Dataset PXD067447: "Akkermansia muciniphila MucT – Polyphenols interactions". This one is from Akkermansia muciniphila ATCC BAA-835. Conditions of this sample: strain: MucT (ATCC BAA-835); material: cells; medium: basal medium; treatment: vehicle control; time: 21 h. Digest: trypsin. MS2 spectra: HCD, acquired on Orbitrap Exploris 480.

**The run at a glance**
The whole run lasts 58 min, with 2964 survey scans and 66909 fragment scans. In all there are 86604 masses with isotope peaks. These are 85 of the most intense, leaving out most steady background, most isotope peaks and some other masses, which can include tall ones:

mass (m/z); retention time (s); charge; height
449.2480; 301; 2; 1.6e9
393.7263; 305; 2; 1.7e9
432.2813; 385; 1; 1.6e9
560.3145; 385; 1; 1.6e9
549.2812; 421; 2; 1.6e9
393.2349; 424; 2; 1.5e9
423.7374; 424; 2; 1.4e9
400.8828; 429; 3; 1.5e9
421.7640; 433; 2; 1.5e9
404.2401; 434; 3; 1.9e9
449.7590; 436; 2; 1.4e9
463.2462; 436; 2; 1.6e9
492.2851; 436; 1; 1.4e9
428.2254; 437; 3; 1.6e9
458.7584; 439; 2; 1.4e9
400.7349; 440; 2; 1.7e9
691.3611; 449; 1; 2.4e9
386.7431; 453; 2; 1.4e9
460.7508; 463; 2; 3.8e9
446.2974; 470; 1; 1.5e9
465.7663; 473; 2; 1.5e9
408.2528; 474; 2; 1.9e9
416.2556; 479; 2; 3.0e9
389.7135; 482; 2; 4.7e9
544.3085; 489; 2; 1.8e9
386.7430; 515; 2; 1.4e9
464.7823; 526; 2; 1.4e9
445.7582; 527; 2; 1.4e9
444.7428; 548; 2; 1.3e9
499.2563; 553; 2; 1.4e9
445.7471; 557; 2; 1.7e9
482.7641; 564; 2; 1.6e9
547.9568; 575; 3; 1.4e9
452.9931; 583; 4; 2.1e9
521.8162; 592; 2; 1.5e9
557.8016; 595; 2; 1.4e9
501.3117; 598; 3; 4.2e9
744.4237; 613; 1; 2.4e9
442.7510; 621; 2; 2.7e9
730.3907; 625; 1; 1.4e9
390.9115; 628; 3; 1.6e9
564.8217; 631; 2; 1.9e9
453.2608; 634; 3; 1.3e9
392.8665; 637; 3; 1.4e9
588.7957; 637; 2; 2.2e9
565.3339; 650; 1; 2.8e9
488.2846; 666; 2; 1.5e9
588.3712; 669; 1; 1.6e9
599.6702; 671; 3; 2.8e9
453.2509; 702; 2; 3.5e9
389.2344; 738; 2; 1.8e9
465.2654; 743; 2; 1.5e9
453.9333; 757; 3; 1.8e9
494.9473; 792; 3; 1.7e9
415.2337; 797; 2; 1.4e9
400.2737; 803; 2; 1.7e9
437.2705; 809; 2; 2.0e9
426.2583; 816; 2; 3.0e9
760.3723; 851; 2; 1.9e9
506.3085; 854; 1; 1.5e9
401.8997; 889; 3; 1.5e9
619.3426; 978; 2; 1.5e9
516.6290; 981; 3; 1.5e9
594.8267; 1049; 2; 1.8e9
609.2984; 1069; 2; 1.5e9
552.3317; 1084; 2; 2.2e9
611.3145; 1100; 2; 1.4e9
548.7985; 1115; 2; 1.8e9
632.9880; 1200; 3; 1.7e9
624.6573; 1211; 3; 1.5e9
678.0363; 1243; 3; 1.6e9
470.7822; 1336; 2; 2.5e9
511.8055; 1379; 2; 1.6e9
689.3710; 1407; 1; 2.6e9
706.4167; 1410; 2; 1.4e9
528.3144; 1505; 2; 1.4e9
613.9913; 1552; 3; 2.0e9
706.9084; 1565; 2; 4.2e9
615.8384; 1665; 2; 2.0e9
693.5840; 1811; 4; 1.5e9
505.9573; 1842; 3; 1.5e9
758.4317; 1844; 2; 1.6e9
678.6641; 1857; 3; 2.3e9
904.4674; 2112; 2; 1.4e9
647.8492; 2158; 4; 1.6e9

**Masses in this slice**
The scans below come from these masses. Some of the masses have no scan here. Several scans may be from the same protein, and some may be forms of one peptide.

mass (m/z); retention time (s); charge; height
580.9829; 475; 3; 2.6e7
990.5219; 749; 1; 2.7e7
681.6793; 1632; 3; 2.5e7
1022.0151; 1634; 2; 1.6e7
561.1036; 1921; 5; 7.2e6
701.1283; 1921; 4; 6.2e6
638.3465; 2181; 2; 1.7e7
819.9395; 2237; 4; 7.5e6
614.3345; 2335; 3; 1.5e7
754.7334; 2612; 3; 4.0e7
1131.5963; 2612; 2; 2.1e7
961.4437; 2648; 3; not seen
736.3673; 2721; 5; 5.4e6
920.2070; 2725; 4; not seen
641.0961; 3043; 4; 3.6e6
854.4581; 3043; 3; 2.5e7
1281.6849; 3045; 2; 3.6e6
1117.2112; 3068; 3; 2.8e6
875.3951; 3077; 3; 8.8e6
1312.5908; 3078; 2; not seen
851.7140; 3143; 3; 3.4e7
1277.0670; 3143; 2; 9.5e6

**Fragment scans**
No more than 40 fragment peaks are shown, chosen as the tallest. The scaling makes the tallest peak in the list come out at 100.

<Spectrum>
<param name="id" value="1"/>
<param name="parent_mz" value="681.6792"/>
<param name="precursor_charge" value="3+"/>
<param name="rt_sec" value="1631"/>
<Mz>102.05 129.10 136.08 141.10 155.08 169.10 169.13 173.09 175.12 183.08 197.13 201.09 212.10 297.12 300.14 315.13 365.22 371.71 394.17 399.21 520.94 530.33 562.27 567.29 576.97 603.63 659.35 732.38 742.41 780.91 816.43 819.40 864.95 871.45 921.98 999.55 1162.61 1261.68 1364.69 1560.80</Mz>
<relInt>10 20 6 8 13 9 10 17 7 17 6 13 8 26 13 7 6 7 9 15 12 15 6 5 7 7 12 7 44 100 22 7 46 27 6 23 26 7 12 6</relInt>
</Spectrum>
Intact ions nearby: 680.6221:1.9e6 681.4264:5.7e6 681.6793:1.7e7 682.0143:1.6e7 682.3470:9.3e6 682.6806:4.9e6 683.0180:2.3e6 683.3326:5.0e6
Leading candidate: EANPAPVCVYKEPDLIER
Probability correct: 99%
Source protein: Ribonuclease G (CXT95_07450, A0A2N8I1Y1)
Identified fragments: y1 175.12; y4 530.33; y6 742.41; y6++ 371.71; y7 871.45; y8 999.55; y9 1162.61; y10 1261.68; y11 1364.69; y12++ 732.38; y13 1560.80; y13++ 780.91; y14++ 816.43; y15++ 864.95; y15+++ 576.97; y16++ 921.98; b2 201.09; b3 315.13; b2-H2O 183.08; b3-H2O 297.12; b4-H2O 394.17; a1 102.05; a2 173.09; internal-PA-CO 141.10; internal-PA 169.10; internal-PV-CO 169.13; internal-PV 197.13; internal-NP 212.10; internal-PVC 300.14; internal-PAPV 365.22; internal-PVCV 399.21; internal-PVCVY 562.27; internal-PAPVCV 567.29; imm. Y 136.08

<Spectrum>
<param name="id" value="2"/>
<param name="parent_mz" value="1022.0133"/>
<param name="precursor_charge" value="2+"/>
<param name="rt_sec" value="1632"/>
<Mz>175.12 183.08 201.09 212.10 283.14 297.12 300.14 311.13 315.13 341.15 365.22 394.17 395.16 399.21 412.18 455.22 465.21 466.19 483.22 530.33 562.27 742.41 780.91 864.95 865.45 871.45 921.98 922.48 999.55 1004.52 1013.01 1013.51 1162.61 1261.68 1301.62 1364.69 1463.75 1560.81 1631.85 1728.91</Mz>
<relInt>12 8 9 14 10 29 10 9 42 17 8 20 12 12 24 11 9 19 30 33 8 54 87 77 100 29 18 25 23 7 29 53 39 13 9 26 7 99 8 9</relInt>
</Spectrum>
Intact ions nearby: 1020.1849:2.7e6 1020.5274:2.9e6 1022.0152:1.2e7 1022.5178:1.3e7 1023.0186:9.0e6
The same neutral mass as scan 1, in a different charge state and at about the same time. Shared peaks include scan 1's y8, y9, y10, y11, y13, y13++, y15++ and y16++.
Leading candidate: EANPAPVCVYKEPDLIER
Probability correct: 99%
Source protein: Ribonuclease G (CXT95_07450, A0A2N8I1Y1)
Identified fragments: y1 175.12; y4 530.33; y6 742.41; y7 871.45; y8 999.55; y9 1162.61; y10 1261.68; y11 1364.69; y12 1463.75; y13 1560.81; y13++ 780.91; y14 1631.85; y15 1728.91; y15++ 864.95; y16++ 921.98; b2 201.09; b3 315.13; b4 412.18; b5 483.22; b12 1301.62; b2-H2O 183.08; b3-H2O 297.12; b4-H2O 394.17; b4-NH3 395.16; b5-H2O 465.21; b5-NH3 466.19; a5 455.22; p-H2O++ 1013.01; p-NH3++ 1013.51; internal-NP 212.10; internal-ANP 283.14; internal-PVC 300.14; internal-PAPV 365.22; internal-PVCV 399.21; internal-PVCVY 562.27; y15++ 13C 865.45; y16++ 13C 922.48

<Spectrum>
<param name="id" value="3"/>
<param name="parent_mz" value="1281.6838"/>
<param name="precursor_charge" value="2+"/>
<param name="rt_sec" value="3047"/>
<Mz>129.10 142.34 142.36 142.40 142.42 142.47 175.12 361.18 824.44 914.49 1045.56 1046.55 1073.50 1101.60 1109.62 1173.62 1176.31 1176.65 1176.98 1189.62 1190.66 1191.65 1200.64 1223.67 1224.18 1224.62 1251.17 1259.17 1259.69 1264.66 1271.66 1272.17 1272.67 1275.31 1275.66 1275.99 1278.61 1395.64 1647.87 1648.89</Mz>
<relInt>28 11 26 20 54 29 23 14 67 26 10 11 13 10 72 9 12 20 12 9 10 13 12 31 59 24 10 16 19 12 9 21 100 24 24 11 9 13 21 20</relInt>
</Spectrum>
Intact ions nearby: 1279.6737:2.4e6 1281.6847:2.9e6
Leading candidate: DLDKTILDTNLEAAYEIARQLR as its M+1 isotope
Probability correct: 90%
Source protein: Ribonuclease G (CXT95_07450, A0A2N8I1Y1)
Identified fragments: y1 175.12; y10 1190.66; y14 1647.87; y14++ 824.44; y18++ 1045.56; y19++ 1109.62; y21++ 1223.67; b8 914.49; y9-H2O 1101.60; y10-NH3 1173.62; p-H2O++ 1272.17; p-NH3++ 1272.67; y10 13C 1191.65

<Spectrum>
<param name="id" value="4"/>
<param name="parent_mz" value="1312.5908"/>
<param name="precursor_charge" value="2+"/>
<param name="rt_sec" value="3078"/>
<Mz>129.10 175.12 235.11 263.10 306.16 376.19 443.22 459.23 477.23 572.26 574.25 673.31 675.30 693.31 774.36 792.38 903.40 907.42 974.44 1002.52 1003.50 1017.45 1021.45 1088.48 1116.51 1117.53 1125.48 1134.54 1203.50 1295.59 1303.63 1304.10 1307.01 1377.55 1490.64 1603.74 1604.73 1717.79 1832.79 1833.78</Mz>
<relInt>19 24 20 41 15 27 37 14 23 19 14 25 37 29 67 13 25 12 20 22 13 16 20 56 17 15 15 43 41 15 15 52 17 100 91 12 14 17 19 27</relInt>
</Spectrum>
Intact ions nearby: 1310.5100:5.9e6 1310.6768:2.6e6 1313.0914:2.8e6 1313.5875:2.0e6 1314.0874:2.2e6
Leading candidate: DFLTDTVDNIIC(pam)DNAETTEHMR
Probability correct: 90%
Source protein: Ribonuclease G (CXT95_07450, A0A2N8I1Y1)
Identified fragments: y1 175.12; y2 306.16; y3 443.22; y4 572.26; y5 673.31; y6 774.36; y7 903.40; y8 974.44; y9 1088.48; y10 1203.50; y11 1377.55; y12 1490.64; y13 1603.74; y15 1832.79; b2 263.10; b3 376.19; b4 477.23; b6 693.31; b7 792.38; b8 907.42; b9 1021.45; b10 1134.54; b4-H2O 459.23; b5-H2O 574.25; b6-H2O 675.30; b10-H2O 1116.51; b16-NH3 1833.78; a2 235.11

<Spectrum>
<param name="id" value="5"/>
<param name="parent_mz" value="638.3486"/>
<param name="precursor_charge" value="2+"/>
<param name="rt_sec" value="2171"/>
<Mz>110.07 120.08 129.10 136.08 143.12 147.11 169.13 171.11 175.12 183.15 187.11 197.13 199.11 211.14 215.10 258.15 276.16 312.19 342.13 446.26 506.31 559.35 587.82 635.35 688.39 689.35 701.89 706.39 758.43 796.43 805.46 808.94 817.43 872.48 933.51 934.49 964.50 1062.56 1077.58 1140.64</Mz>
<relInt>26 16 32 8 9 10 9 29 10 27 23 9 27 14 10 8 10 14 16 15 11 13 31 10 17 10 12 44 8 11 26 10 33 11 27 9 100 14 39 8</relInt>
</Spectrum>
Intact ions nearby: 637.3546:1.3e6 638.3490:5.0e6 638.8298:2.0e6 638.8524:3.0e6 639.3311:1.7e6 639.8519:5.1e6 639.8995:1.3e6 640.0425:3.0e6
Leading candidate: TPIFEELGIEK
Probability correct: 99%
Source protein: Ribonuclease G (CXT95_07450, A0A2N8I1Y1)
Identified fragments: y1 147.11; y2 276.16; y4 446.26; y5 559.35; y6 688.39; y7 817.43; y8 964.50; y9 1077.58; y10++ 587.82; b2 199.11; b3 312.19; y1-H2O 129.10; y2-H2O 258.15; a2 171.11; internal-PI-CO 183.15; internal-PI 211.14; imm. F 120.08

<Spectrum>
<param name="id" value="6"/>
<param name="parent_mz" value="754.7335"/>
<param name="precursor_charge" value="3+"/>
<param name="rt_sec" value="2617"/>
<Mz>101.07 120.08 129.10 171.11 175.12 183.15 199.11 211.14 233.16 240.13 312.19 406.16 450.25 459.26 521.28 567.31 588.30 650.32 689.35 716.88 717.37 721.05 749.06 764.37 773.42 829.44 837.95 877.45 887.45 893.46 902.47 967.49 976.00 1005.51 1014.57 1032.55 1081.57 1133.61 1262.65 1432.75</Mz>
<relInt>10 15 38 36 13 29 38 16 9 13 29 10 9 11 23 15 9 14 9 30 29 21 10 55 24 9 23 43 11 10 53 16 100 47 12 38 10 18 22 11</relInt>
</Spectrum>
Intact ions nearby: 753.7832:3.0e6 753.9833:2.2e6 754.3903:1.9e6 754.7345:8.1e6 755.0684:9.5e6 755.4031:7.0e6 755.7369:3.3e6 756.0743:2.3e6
Relative to scan 5, the neutral mass is about 986.50 Da heavier. Shared peaks include scan 5's b2 and b3. Moved by the same mass: that scan's y1 to 1133.61 (y9 here), y2 to 1262.65 (y10 here), y4 to 1432.75 (y12 here).
Leading candidate: TPIFEELGIEKQINEAFQR
Probability correct: 99%
Source protein: Ribonuclease G (CXT95_07450, A0A2N8I1Y1)
Identified fragments: y1 175.12; y3 450.25; y4 521.28; y5 650.32; y6 764.37; y7 877.45; y8 1005.51; y9 1133.61; y9++ 567.31; y10 1262.65; y12 1432.75; y12++ 716.88; y13++ 773.42; y14++ 837.95; y15++ 902.47; y16++ 976.00; y17++ 1032.55; y18+++ 721.05; b2 199.11; b3 312.19; b4 459.26; b5 588.30; b8 887.45; y14-NH3++ 829.44; y15-H2O++ 893.46; y16-NH3++ 967.49; a2 171.11; p-NH3+++ 749.06; internal-PI-CO 183.15; internal-PI 211.14; internal-FEE 406.16; imm. Q 101.07; imm. F 120.08

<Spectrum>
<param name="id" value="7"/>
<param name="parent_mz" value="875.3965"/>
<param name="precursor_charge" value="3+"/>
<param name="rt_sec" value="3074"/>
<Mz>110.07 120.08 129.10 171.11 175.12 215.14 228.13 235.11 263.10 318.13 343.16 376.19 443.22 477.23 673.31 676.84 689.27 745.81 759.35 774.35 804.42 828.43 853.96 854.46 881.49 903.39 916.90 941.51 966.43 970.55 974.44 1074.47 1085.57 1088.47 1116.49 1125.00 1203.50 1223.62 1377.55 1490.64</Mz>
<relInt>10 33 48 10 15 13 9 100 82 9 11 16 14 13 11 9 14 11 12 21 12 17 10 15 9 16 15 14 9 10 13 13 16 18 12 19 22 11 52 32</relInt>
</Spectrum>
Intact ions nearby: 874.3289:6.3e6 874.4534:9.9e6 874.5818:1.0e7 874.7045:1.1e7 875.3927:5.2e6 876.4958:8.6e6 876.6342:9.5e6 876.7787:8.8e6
Same neutral mass as scan 4, in a different charge state and at about the same time. The peaks in common include scan 4's y5, y6, y7, y8, y9, y10, y11 and y12.
Leading candidate: DFLTDTVDNIIC(pam)DNAETTEHMR
Probability correct: 90%
Source protein: Ribonuclease G (CXT95_07450, A0A2N8I1Y1)
Identified fragments: y1 175.12; y3 443.22; y5 673.31; y6 774.35; y7 903.39; y8 974.44; y9 1088.47; y10 1203.50; y11 1377.55; y11++ 689.27; y12 1490.64; y12++ 745.81; y15++ 916.90; y16++ 966.43; y18++ 1074.47; y19++ 1125.00; b2 263.10; b3 376.19; b4 477.23; y19-NH3++ 1116.49; a2 235.11; internal-LT 215.14; internal-NI 228.13; internal-TDT 318.13; internal-DNI 343.16; imm. H 110.07; imm. F 120.08

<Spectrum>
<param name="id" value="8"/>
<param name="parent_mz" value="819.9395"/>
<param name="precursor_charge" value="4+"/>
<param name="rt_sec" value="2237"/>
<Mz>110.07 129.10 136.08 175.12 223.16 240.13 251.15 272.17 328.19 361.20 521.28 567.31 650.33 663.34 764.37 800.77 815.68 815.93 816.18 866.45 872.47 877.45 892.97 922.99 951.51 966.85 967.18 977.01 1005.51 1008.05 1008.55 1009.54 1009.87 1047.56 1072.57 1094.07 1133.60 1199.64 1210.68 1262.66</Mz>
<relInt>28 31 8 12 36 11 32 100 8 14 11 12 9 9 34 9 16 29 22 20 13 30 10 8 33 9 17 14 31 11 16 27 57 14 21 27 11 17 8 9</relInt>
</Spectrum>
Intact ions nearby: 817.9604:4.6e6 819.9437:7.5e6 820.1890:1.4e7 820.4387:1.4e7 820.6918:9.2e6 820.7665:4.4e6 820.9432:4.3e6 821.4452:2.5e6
Relative to scan 6, this peptide measures about 1014.55 Da heavier. Recurring here: that scan's y4, y5, y6, y7, y8, y9, y9++ and y10.
Leading candidate: HIQHFPVRTPIFEELGIEKQINEAFQR
Probability correct: 99%
Source protein: Ribonuclease G (CXT95_07450, A0A2N8I1Y1)
Identified fragments: y1 175.12; y4 521.28; y5 650.33; y6 764.37; y7 877.45; y8 1005.51; y9 1133.60; y9++ 567.31; y10 1262.66; y24+++ 966.85; y25+++ 1009.54; b2 251.15; b5 663.34; b14++ 866.45; b15++ 922.99; b16++ 951.51; b17++ 1008.05; b18++ 1072.57; b20+++ 800.77; b3-H2O 361.20; a2 223.16; p-NH3++++ 815.68; imm. H 110.07; p-NH3++++ 13C 815.93; p-NH3++++ 13C2 816.18; y24+++ 13C 967.18; b17++ 13C 1008.55; y25+++ 13C 1009.87

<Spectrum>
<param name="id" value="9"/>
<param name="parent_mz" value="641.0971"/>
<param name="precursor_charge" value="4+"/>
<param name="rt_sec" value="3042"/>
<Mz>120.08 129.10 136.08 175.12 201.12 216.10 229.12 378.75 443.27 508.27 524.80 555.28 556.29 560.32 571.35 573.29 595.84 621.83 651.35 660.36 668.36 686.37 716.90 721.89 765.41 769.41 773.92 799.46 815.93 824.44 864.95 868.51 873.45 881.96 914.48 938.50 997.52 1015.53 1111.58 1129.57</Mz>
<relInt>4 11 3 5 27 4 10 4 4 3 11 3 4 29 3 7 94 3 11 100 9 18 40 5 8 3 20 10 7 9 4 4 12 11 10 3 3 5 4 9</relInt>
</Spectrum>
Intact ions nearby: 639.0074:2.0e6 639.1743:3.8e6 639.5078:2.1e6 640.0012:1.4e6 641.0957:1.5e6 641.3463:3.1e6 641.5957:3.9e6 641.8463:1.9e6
Leading candidate: DLDKTILDTNLEAAYEIARQLR
Probability correct: 99%
Source protein: Ribonuclease G (CXT95_07450, A0A2N8I1Y1)
Identified fragments: y1 175.12; y6++ 378.75; y7++ 443.27; y8++ 524.80; y9++ 560.32; y10++ 595.84; y11++ 660.36; y12++ 716.90; y13++ 773.92; y14++ 824.44; y15++ 881.96; y16++ 938.50; b2 229.12; b5 573.29; b6 686.37; b7 799.46; b8 914.48; b9 1015.53; b9++ 508.27; b10 1129.57; b11++ 621.83; y7-NH3 868.51; y11-H2O++ 651.35; y13-NH3++ 765.41; y14-NH3++ 815.93; y15-NH3++ 873.45; b5-H2O 555.28; b6-H2O 668.36; b9-H2O 997.52; b10-H2O++ 556.29; a2 201.12; internal-TN 216.10; imm. Y 136.08

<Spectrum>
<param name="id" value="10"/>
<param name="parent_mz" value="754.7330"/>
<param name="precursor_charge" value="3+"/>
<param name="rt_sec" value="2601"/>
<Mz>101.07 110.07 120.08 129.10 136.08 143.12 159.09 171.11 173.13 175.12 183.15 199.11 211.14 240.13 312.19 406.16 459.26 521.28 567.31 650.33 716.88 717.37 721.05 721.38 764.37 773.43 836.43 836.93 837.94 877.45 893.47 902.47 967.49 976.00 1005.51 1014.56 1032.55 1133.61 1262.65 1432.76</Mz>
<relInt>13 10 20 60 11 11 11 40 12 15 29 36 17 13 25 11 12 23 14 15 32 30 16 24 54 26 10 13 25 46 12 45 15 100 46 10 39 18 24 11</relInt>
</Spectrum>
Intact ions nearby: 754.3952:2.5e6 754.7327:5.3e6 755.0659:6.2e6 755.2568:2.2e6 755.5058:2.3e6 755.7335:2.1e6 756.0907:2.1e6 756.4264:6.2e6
Same precursor as scan 6 and at about the same time. Recurring here: that scan's y12, y12++, y13++, y14++, y15++, y16++, y17++ and y18+++.
Leading candidate: TPIFEELGIEKQINEAFQR
Probability correct: 99%
Source protein: Ribonuclease G (CXT95_07450, A0A2N8I1Y1)
Identified fragments: y1 175.12; y4 521.28; y5 650.33; y6 764.37; y7 877.45; y8 1005.51; y9 1133.61; y9++ 567.31; y10 1262.65; y12 1432.76; y12++ 716.88; y13++ 773.43; y14++ 837.94; y15++ 902.47; y16++ 976.00; y17++ 1032.55; y18+++ 721.05; b2 199.11; b3 312.19; b4 459.26; y15-H2O++ 893.47; y16-NH3++ 967.49; a2 171.11; internal-PI-CO 183.15; internal-PI 211.14; internal-FEE 406.16; imm. Q 101.07; imm. F 120.08; y18+++ 13C 721.38

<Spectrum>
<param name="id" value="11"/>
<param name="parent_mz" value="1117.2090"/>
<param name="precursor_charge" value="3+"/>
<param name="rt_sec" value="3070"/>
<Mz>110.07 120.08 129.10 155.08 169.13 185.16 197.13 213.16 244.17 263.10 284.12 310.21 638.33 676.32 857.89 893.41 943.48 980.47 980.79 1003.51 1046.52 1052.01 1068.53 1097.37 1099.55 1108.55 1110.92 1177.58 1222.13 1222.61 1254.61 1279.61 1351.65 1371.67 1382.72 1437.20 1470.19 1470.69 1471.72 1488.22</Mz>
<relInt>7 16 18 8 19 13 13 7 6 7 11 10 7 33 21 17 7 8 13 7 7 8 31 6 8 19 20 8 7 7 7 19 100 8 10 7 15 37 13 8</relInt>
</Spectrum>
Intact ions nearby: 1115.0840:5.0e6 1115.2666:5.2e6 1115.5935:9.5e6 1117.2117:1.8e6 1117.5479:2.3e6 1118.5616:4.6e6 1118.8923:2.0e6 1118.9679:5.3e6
Relative to scan 7, the neutral mass is about 725.44 Da heavier. Shared peaks include that scan's b2. Shifted by that mass, divided by the ion's charge: that scan's y11++ to 1052.01 (y19++ here), y12++ to 1108.55 (y20++ here), y15++ to 1279.61 (y23++ here), y18++ to 1437.20 (y26++ here).
Leading candidate: DFLTDTVDNIICDNAETTEHMRAIAGKISR
Probability correct: 60%
Source protein: Ribonuclease G (CXT95_07450, A0A2N8I1Y1), if the peptide is right
Identified fragments: y19++ 1052.01; y20++ 1108.55; y22++ 1222.13; y23++ 1279.61; y26++ 1437.20; b2 263.10; b27++ 1488.22; y20-H2O++ 1099.55; imm. H 110.07; imm. F 120.08

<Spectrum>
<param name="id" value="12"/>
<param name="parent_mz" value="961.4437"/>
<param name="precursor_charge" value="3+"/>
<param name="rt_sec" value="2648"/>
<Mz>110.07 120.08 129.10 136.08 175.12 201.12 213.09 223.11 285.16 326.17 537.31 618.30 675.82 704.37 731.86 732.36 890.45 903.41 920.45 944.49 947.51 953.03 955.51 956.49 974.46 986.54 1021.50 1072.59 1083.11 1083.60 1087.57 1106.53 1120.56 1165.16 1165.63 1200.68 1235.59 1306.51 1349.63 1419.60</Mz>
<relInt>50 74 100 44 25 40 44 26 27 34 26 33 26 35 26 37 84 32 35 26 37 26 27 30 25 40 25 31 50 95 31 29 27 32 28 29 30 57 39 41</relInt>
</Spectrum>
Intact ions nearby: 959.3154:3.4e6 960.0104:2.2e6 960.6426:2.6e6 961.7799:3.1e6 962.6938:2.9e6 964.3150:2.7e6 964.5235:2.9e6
Leading candidate: TARDFLTDTVDNIICDDAETTEHMR
Probability correct: 90%
Source protein: Ribonuclease G (CXT95_07450, A0A2N8I1Y1) (or a close relative)
Identified fragments: y1 175.12; y7 903.41; b6 704.37; b8 920.45; b9 1021.50; b10 1120.56; b11 1235.59; b11++ 618.30; b12 1349.63; b13++ 731.86; imm. H 110.07; imm. F 120.08; b13++ 13C 732.36

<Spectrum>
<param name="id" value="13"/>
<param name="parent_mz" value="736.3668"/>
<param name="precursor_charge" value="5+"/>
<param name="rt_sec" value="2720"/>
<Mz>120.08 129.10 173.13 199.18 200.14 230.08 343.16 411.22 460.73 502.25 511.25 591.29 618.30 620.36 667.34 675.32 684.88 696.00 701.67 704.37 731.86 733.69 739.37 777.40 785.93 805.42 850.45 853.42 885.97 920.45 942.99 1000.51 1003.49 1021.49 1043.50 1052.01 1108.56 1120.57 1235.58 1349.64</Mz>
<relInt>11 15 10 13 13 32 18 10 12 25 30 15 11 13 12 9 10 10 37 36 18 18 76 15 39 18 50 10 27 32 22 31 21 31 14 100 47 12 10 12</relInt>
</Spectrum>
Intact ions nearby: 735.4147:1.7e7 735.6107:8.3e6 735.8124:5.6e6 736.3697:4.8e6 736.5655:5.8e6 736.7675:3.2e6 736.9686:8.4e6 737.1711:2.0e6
Leading candidate: TARDFLTDTVDNIICDNAETTEHMRAIAGKISR
Probability correct: 99%
Source protein: Ribonuclease G (CXT95_07450, A0A2N8I1Y1)
Identified fragments: y11++ 620.36; y12++ 684.88; y14++ 785.93; y15++ 850.45; y16++ 885.97; y17++ 942.99; y18++ 1000.51; y18+++ 667.34; y19++ 1052.01; y19+++ 701.67; y20++ 1108.56; y20+++ 739.37; y23+++ 853.42; b5 591.29; b6 704.37; b7 805.42; b8 920.45; b8++ 460.73; b9 1021.49; b9++ 511.25; b10 1120.57; b11 1235.58; b11++ 618.30; b12 1349.64; b12++ 675.32; b13++ 731.86; y19-NH3++ 1043.50; b9-H2O 1003.49; b9-H2O++ 502.25; internal-DN 230.08; internal-DNI 343.16; imm. F 120.08

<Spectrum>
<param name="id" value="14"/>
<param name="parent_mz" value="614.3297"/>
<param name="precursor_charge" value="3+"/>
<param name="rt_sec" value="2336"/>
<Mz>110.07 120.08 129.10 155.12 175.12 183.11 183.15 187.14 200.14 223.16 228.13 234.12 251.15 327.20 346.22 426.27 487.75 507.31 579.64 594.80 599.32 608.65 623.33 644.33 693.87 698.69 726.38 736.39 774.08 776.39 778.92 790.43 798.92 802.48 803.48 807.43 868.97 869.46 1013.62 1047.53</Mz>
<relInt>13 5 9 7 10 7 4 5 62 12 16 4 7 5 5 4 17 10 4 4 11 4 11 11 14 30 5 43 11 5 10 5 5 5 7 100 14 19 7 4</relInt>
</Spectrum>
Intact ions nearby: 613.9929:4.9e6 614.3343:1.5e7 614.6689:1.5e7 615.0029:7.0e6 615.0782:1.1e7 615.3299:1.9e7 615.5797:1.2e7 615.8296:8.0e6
Leading candidate: NIGGLVVVDFIDMRHR
Probability correct: 90%
Source protein: Ribonuclease G (CXT95_07450, A0A2N8I1Y1)
Identified fragments: y1 175.12; y4 599.32; y7++ 487.75; y9++ 594.80; y10++ 644.33; y11++ 693.87; y13++ 778.92; y14++ 807.43; b2 228.13; y14-NH3++ 798.92; a2 200.14; p-NH3+++ 608.65; internal-GGLV 327.20; imm. H 110.07; imm. F 120.08

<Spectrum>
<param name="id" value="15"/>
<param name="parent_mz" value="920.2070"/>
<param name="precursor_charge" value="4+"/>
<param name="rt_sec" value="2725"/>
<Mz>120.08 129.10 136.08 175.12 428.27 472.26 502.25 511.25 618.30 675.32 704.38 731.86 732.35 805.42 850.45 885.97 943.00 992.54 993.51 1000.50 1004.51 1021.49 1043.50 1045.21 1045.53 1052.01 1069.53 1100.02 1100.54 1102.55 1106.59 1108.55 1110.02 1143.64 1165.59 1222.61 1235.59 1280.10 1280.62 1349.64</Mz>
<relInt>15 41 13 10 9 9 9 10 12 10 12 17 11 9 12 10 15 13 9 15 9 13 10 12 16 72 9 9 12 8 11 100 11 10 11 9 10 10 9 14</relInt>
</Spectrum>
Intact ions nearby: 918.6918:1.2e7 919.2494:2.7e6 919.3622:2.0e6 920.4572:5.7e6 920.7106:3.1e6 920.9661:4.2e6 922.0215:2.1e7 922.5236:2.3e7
Same neutral mass as scan 13, at another charge and at about the same time. Recurring here: that scan's b12++, b13++, y15++, y16++, y17++, y18++, y19++ and y20++.
Leading candidate: TARDFLTDTVDNIICDNAETTEHMRAIAGKISR
Probability correct: 90%
Source protein: Ribonuclease G (CXT95_07450, A0A2N8I1Y1)
Identified fragments: y1 175.12; y15++ 850.45; y16++ 885.97; y17++ 943.00; y18++ 1000.50; y19++ 1052.01; y20++ 1108.55; b6 704.38; b7 805.42; b9 1021.49; b9++ 511.25; b11 1235.59; b11++ 618.30; b12 1349.64; b12++ 675.32; b13++ 731.86; y19-NH3++ 1043.50; y20-NH3++ 1100.02; b9-H2O++ 502.25; b10-H2O 1102.55; a9 993.51; imm. F 120.08

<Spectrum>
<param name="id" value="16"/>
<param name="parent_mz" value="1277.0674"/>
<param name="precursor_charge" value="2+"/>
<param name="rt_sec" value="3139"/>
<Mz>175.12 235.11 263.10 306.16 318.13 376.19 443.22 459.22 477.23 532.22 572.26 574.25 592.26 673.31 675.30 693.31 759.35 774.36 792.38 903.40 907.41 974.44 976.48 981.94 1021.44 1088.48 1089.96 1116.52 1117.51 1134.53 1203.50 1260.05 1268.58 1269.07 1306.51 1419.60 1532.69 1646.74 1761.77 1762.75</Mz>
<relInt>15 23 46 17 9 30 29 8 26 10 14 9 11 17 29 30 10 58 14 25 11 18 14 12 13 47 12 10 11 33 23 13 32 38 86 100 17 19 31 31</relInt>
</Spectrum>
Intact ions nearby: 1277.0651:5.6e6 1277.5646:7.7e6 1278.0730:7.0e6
Relative to scan 4, the neutral mass is about 71.05 Da lighter. The peaks in common include scan 4's y3, y4, y5, y6, y7, y8, y9 and y10. Moved by the same mass: that scan's y11 to 1306.51, y12 to 1419.60, y13 to 1532.69.
Leading candidate: DFLTDTVDNIICDNAETTEHMR
Probability correct: 99%
Source protein: Ribonuclease G (CXT95_07450, A0A2N8I1Y1)
Identified fragments: y1 175.12; y2 306.16; y3 443.22; y4 572.26; y5 673.31; y6 774.36; y7 903.40; y8 974.44; y9 1088.48; y10 1203.50; y11 1306.51; y12 1419.60; y13 1532.69; y14 1646.74; b2 263.10; b3 376.19; b4 477.23; b5 592.26; b6 693.31; b7 792.38; b8 907.41; b9 1021.44; b10 1134.53; b4-H2O 459.22; b5-H2O 574.25; b6-H2O 675.30; b10-H2O 1116.52; b10-NH3 1117.51; b16-NH3 1762.75; a2 235.11; internal-TDT 318.13

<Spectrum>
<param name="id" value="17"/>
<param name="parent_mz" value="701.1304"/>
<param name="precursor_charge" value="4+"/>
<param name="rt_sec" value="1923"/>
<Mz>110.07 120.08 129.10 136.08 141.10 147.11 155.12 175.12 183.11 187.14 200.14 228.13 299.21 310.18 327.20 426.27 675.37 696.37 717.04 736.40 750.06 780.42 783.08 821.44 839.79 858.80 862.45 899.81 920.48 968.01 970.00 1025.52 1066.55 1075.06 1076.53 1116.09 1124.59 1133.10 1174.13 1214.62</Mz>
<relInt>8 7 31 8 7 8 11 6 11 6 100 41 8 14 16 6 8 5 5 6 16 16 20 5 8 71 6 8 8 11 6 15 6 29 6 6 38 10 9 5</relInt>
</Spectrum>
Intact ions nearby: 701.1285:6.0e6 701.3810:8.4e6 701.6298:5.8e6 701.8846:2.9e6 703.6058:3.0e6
Against scan 14, the neutral mass is about 960.53 Da heavier. Shared peaks include that scan's b2. Shifted by that mass, divided by the ion's charge: that scan's y7++ to 968.01 (y15++ here), y9++ to 1075.06 (y17++ here), y10++ to 1124.59 (y18++ here), y11++ to 1174.13 (y19++ here).
Leading candidate: NIGGLVVVDFIDMRHRKDQQAVYK
Probability correct: 90%
Source protein: Ribonuclease G (CXT95_07450, A0A2N8I1Y1)
Identified fragments: y1 147.11; y2 310.18; y6 736.40; y12++ 780.42; y15++ 968.01; y16++ 1025.52; y17++ 1075.06; y17+++ 717.04; y18++ 1124.59; y18+++ 750.06; y19++ 1174.13; y19+++ 783.08; y21+++ 839.79; y22+++ 858.80; b2 228.13; y1-H2O 129.10; y17-NH3++ 1066.55; a2 200.14; internal-GGLV 327.20; imm. H 110.07; imm. F 120.08; imm. Y 136.08

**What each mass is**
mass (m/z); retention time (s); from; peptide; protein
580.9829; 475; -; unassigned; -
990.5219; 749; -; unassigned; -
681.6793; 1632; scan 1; EANPAPVCVYKEPDLIER; Ribonuclease G (A0A2N8I1Y1)
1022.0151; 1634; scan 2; EANPAPVCVYKEPDLIER; Ribonuclease G (A0A2N8I1Y1)
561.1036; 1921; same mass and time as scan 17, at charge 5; NIGGLVVVDFIDMRHRKDQQAVYK; Ribonuclease G (A0A2N8I1Y1)
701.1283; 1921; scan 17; NIGGLVVVDFIDMRHRKDQQAVYK; Ribonuclease G (A0A2N8I1Y1)
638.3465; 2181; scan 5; TPIFEELGIEK; Ribonuclease G (A0A2N8I1Y1)
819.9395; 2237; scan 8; HIQHFPVRTPIFEELGIEKQINEAFQR; Ribonuclease G (A0A2N8I1Y1)
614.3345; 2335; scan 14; NIGGLVVVDFIDMRHR; Ribonuclease G (A0A2N8I1Y1)
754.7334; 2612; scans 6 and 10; TPIFEELGIEKQINEAFQR; Ribonuclease G (A0A2N8I1Y1)
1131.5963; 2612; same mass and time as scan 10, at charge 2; TPIFEELGIEKQINEAFQR; Ribonuclease G (A0A2N8I1Y1)
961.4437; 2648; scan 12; TARDFLTDTVDNIICDDAETTEHMR; Ribonuclease G (A0A2N8I1Y1) (or a close relative)
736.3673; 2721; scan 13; TARDFLTDTVDNIICDNAETTEHMRAIAGKISR; Ribonuclease G (A0A2N8I1Y1)
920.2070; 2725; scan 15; TARDFLTDTVDNIICDNAETTEHMRAIAGKISR; Ribonuclease G (A0A2N8I1Y1)
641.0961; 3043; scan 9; DLDKTILDTNLEAAYEIARQLR; Ribonuclease G (A0A2N8I1Y1)
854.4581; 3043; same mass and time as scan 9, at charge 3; DLDKTILDTNLEAAYEIARQLR; Ribonuclease G (A0A2N8I1Y1)
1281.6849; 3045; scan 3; DLDKTILDTNLEAAYEIARQLR as its M+1 isotope; Ribonuclease G (A0A2N8I1Y1)
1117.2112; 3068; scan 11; DFLTDTVDNIICDNAETTEHMRAIAGKISR (uncertain); Ribonuclease G (A0A2N8I1Y1), if the peptide is right
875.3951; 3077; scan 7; DFLTDTVDNIIC(pam)DNAETTEHMR; Ribonuclease G (A0A2N8I1Y1)
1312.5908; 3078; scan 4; DFLTDTVDNIIC(pam)DNAETTEHMR; Ribonuclease G (A0A2N8I1Y1)
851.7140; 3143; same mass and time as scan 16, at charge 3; DFLTDTVDNIICDNAETTEHMR; Ribonuclease G (A0A2N8I1Y1)
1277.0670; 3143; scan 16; DFLTDTVDNIICDNAETTEHMR; Ribonuclease G (A0A2N8I1Y1)

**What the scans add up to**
- Scans 1, 2, 3, 4, 5, 6, 7, 8, 9, 10, 12, 13, 14, 15, 16 and 17: 10 peptides of Ribonuclease G (CXT95_07450, A0A2N8I1Y1). These scans cover residues 229-279, 284-310, 343-364 and 367-390 of its 531 residues. 1 of the peptides could also come from a close relative. Scan 11 may belong here too.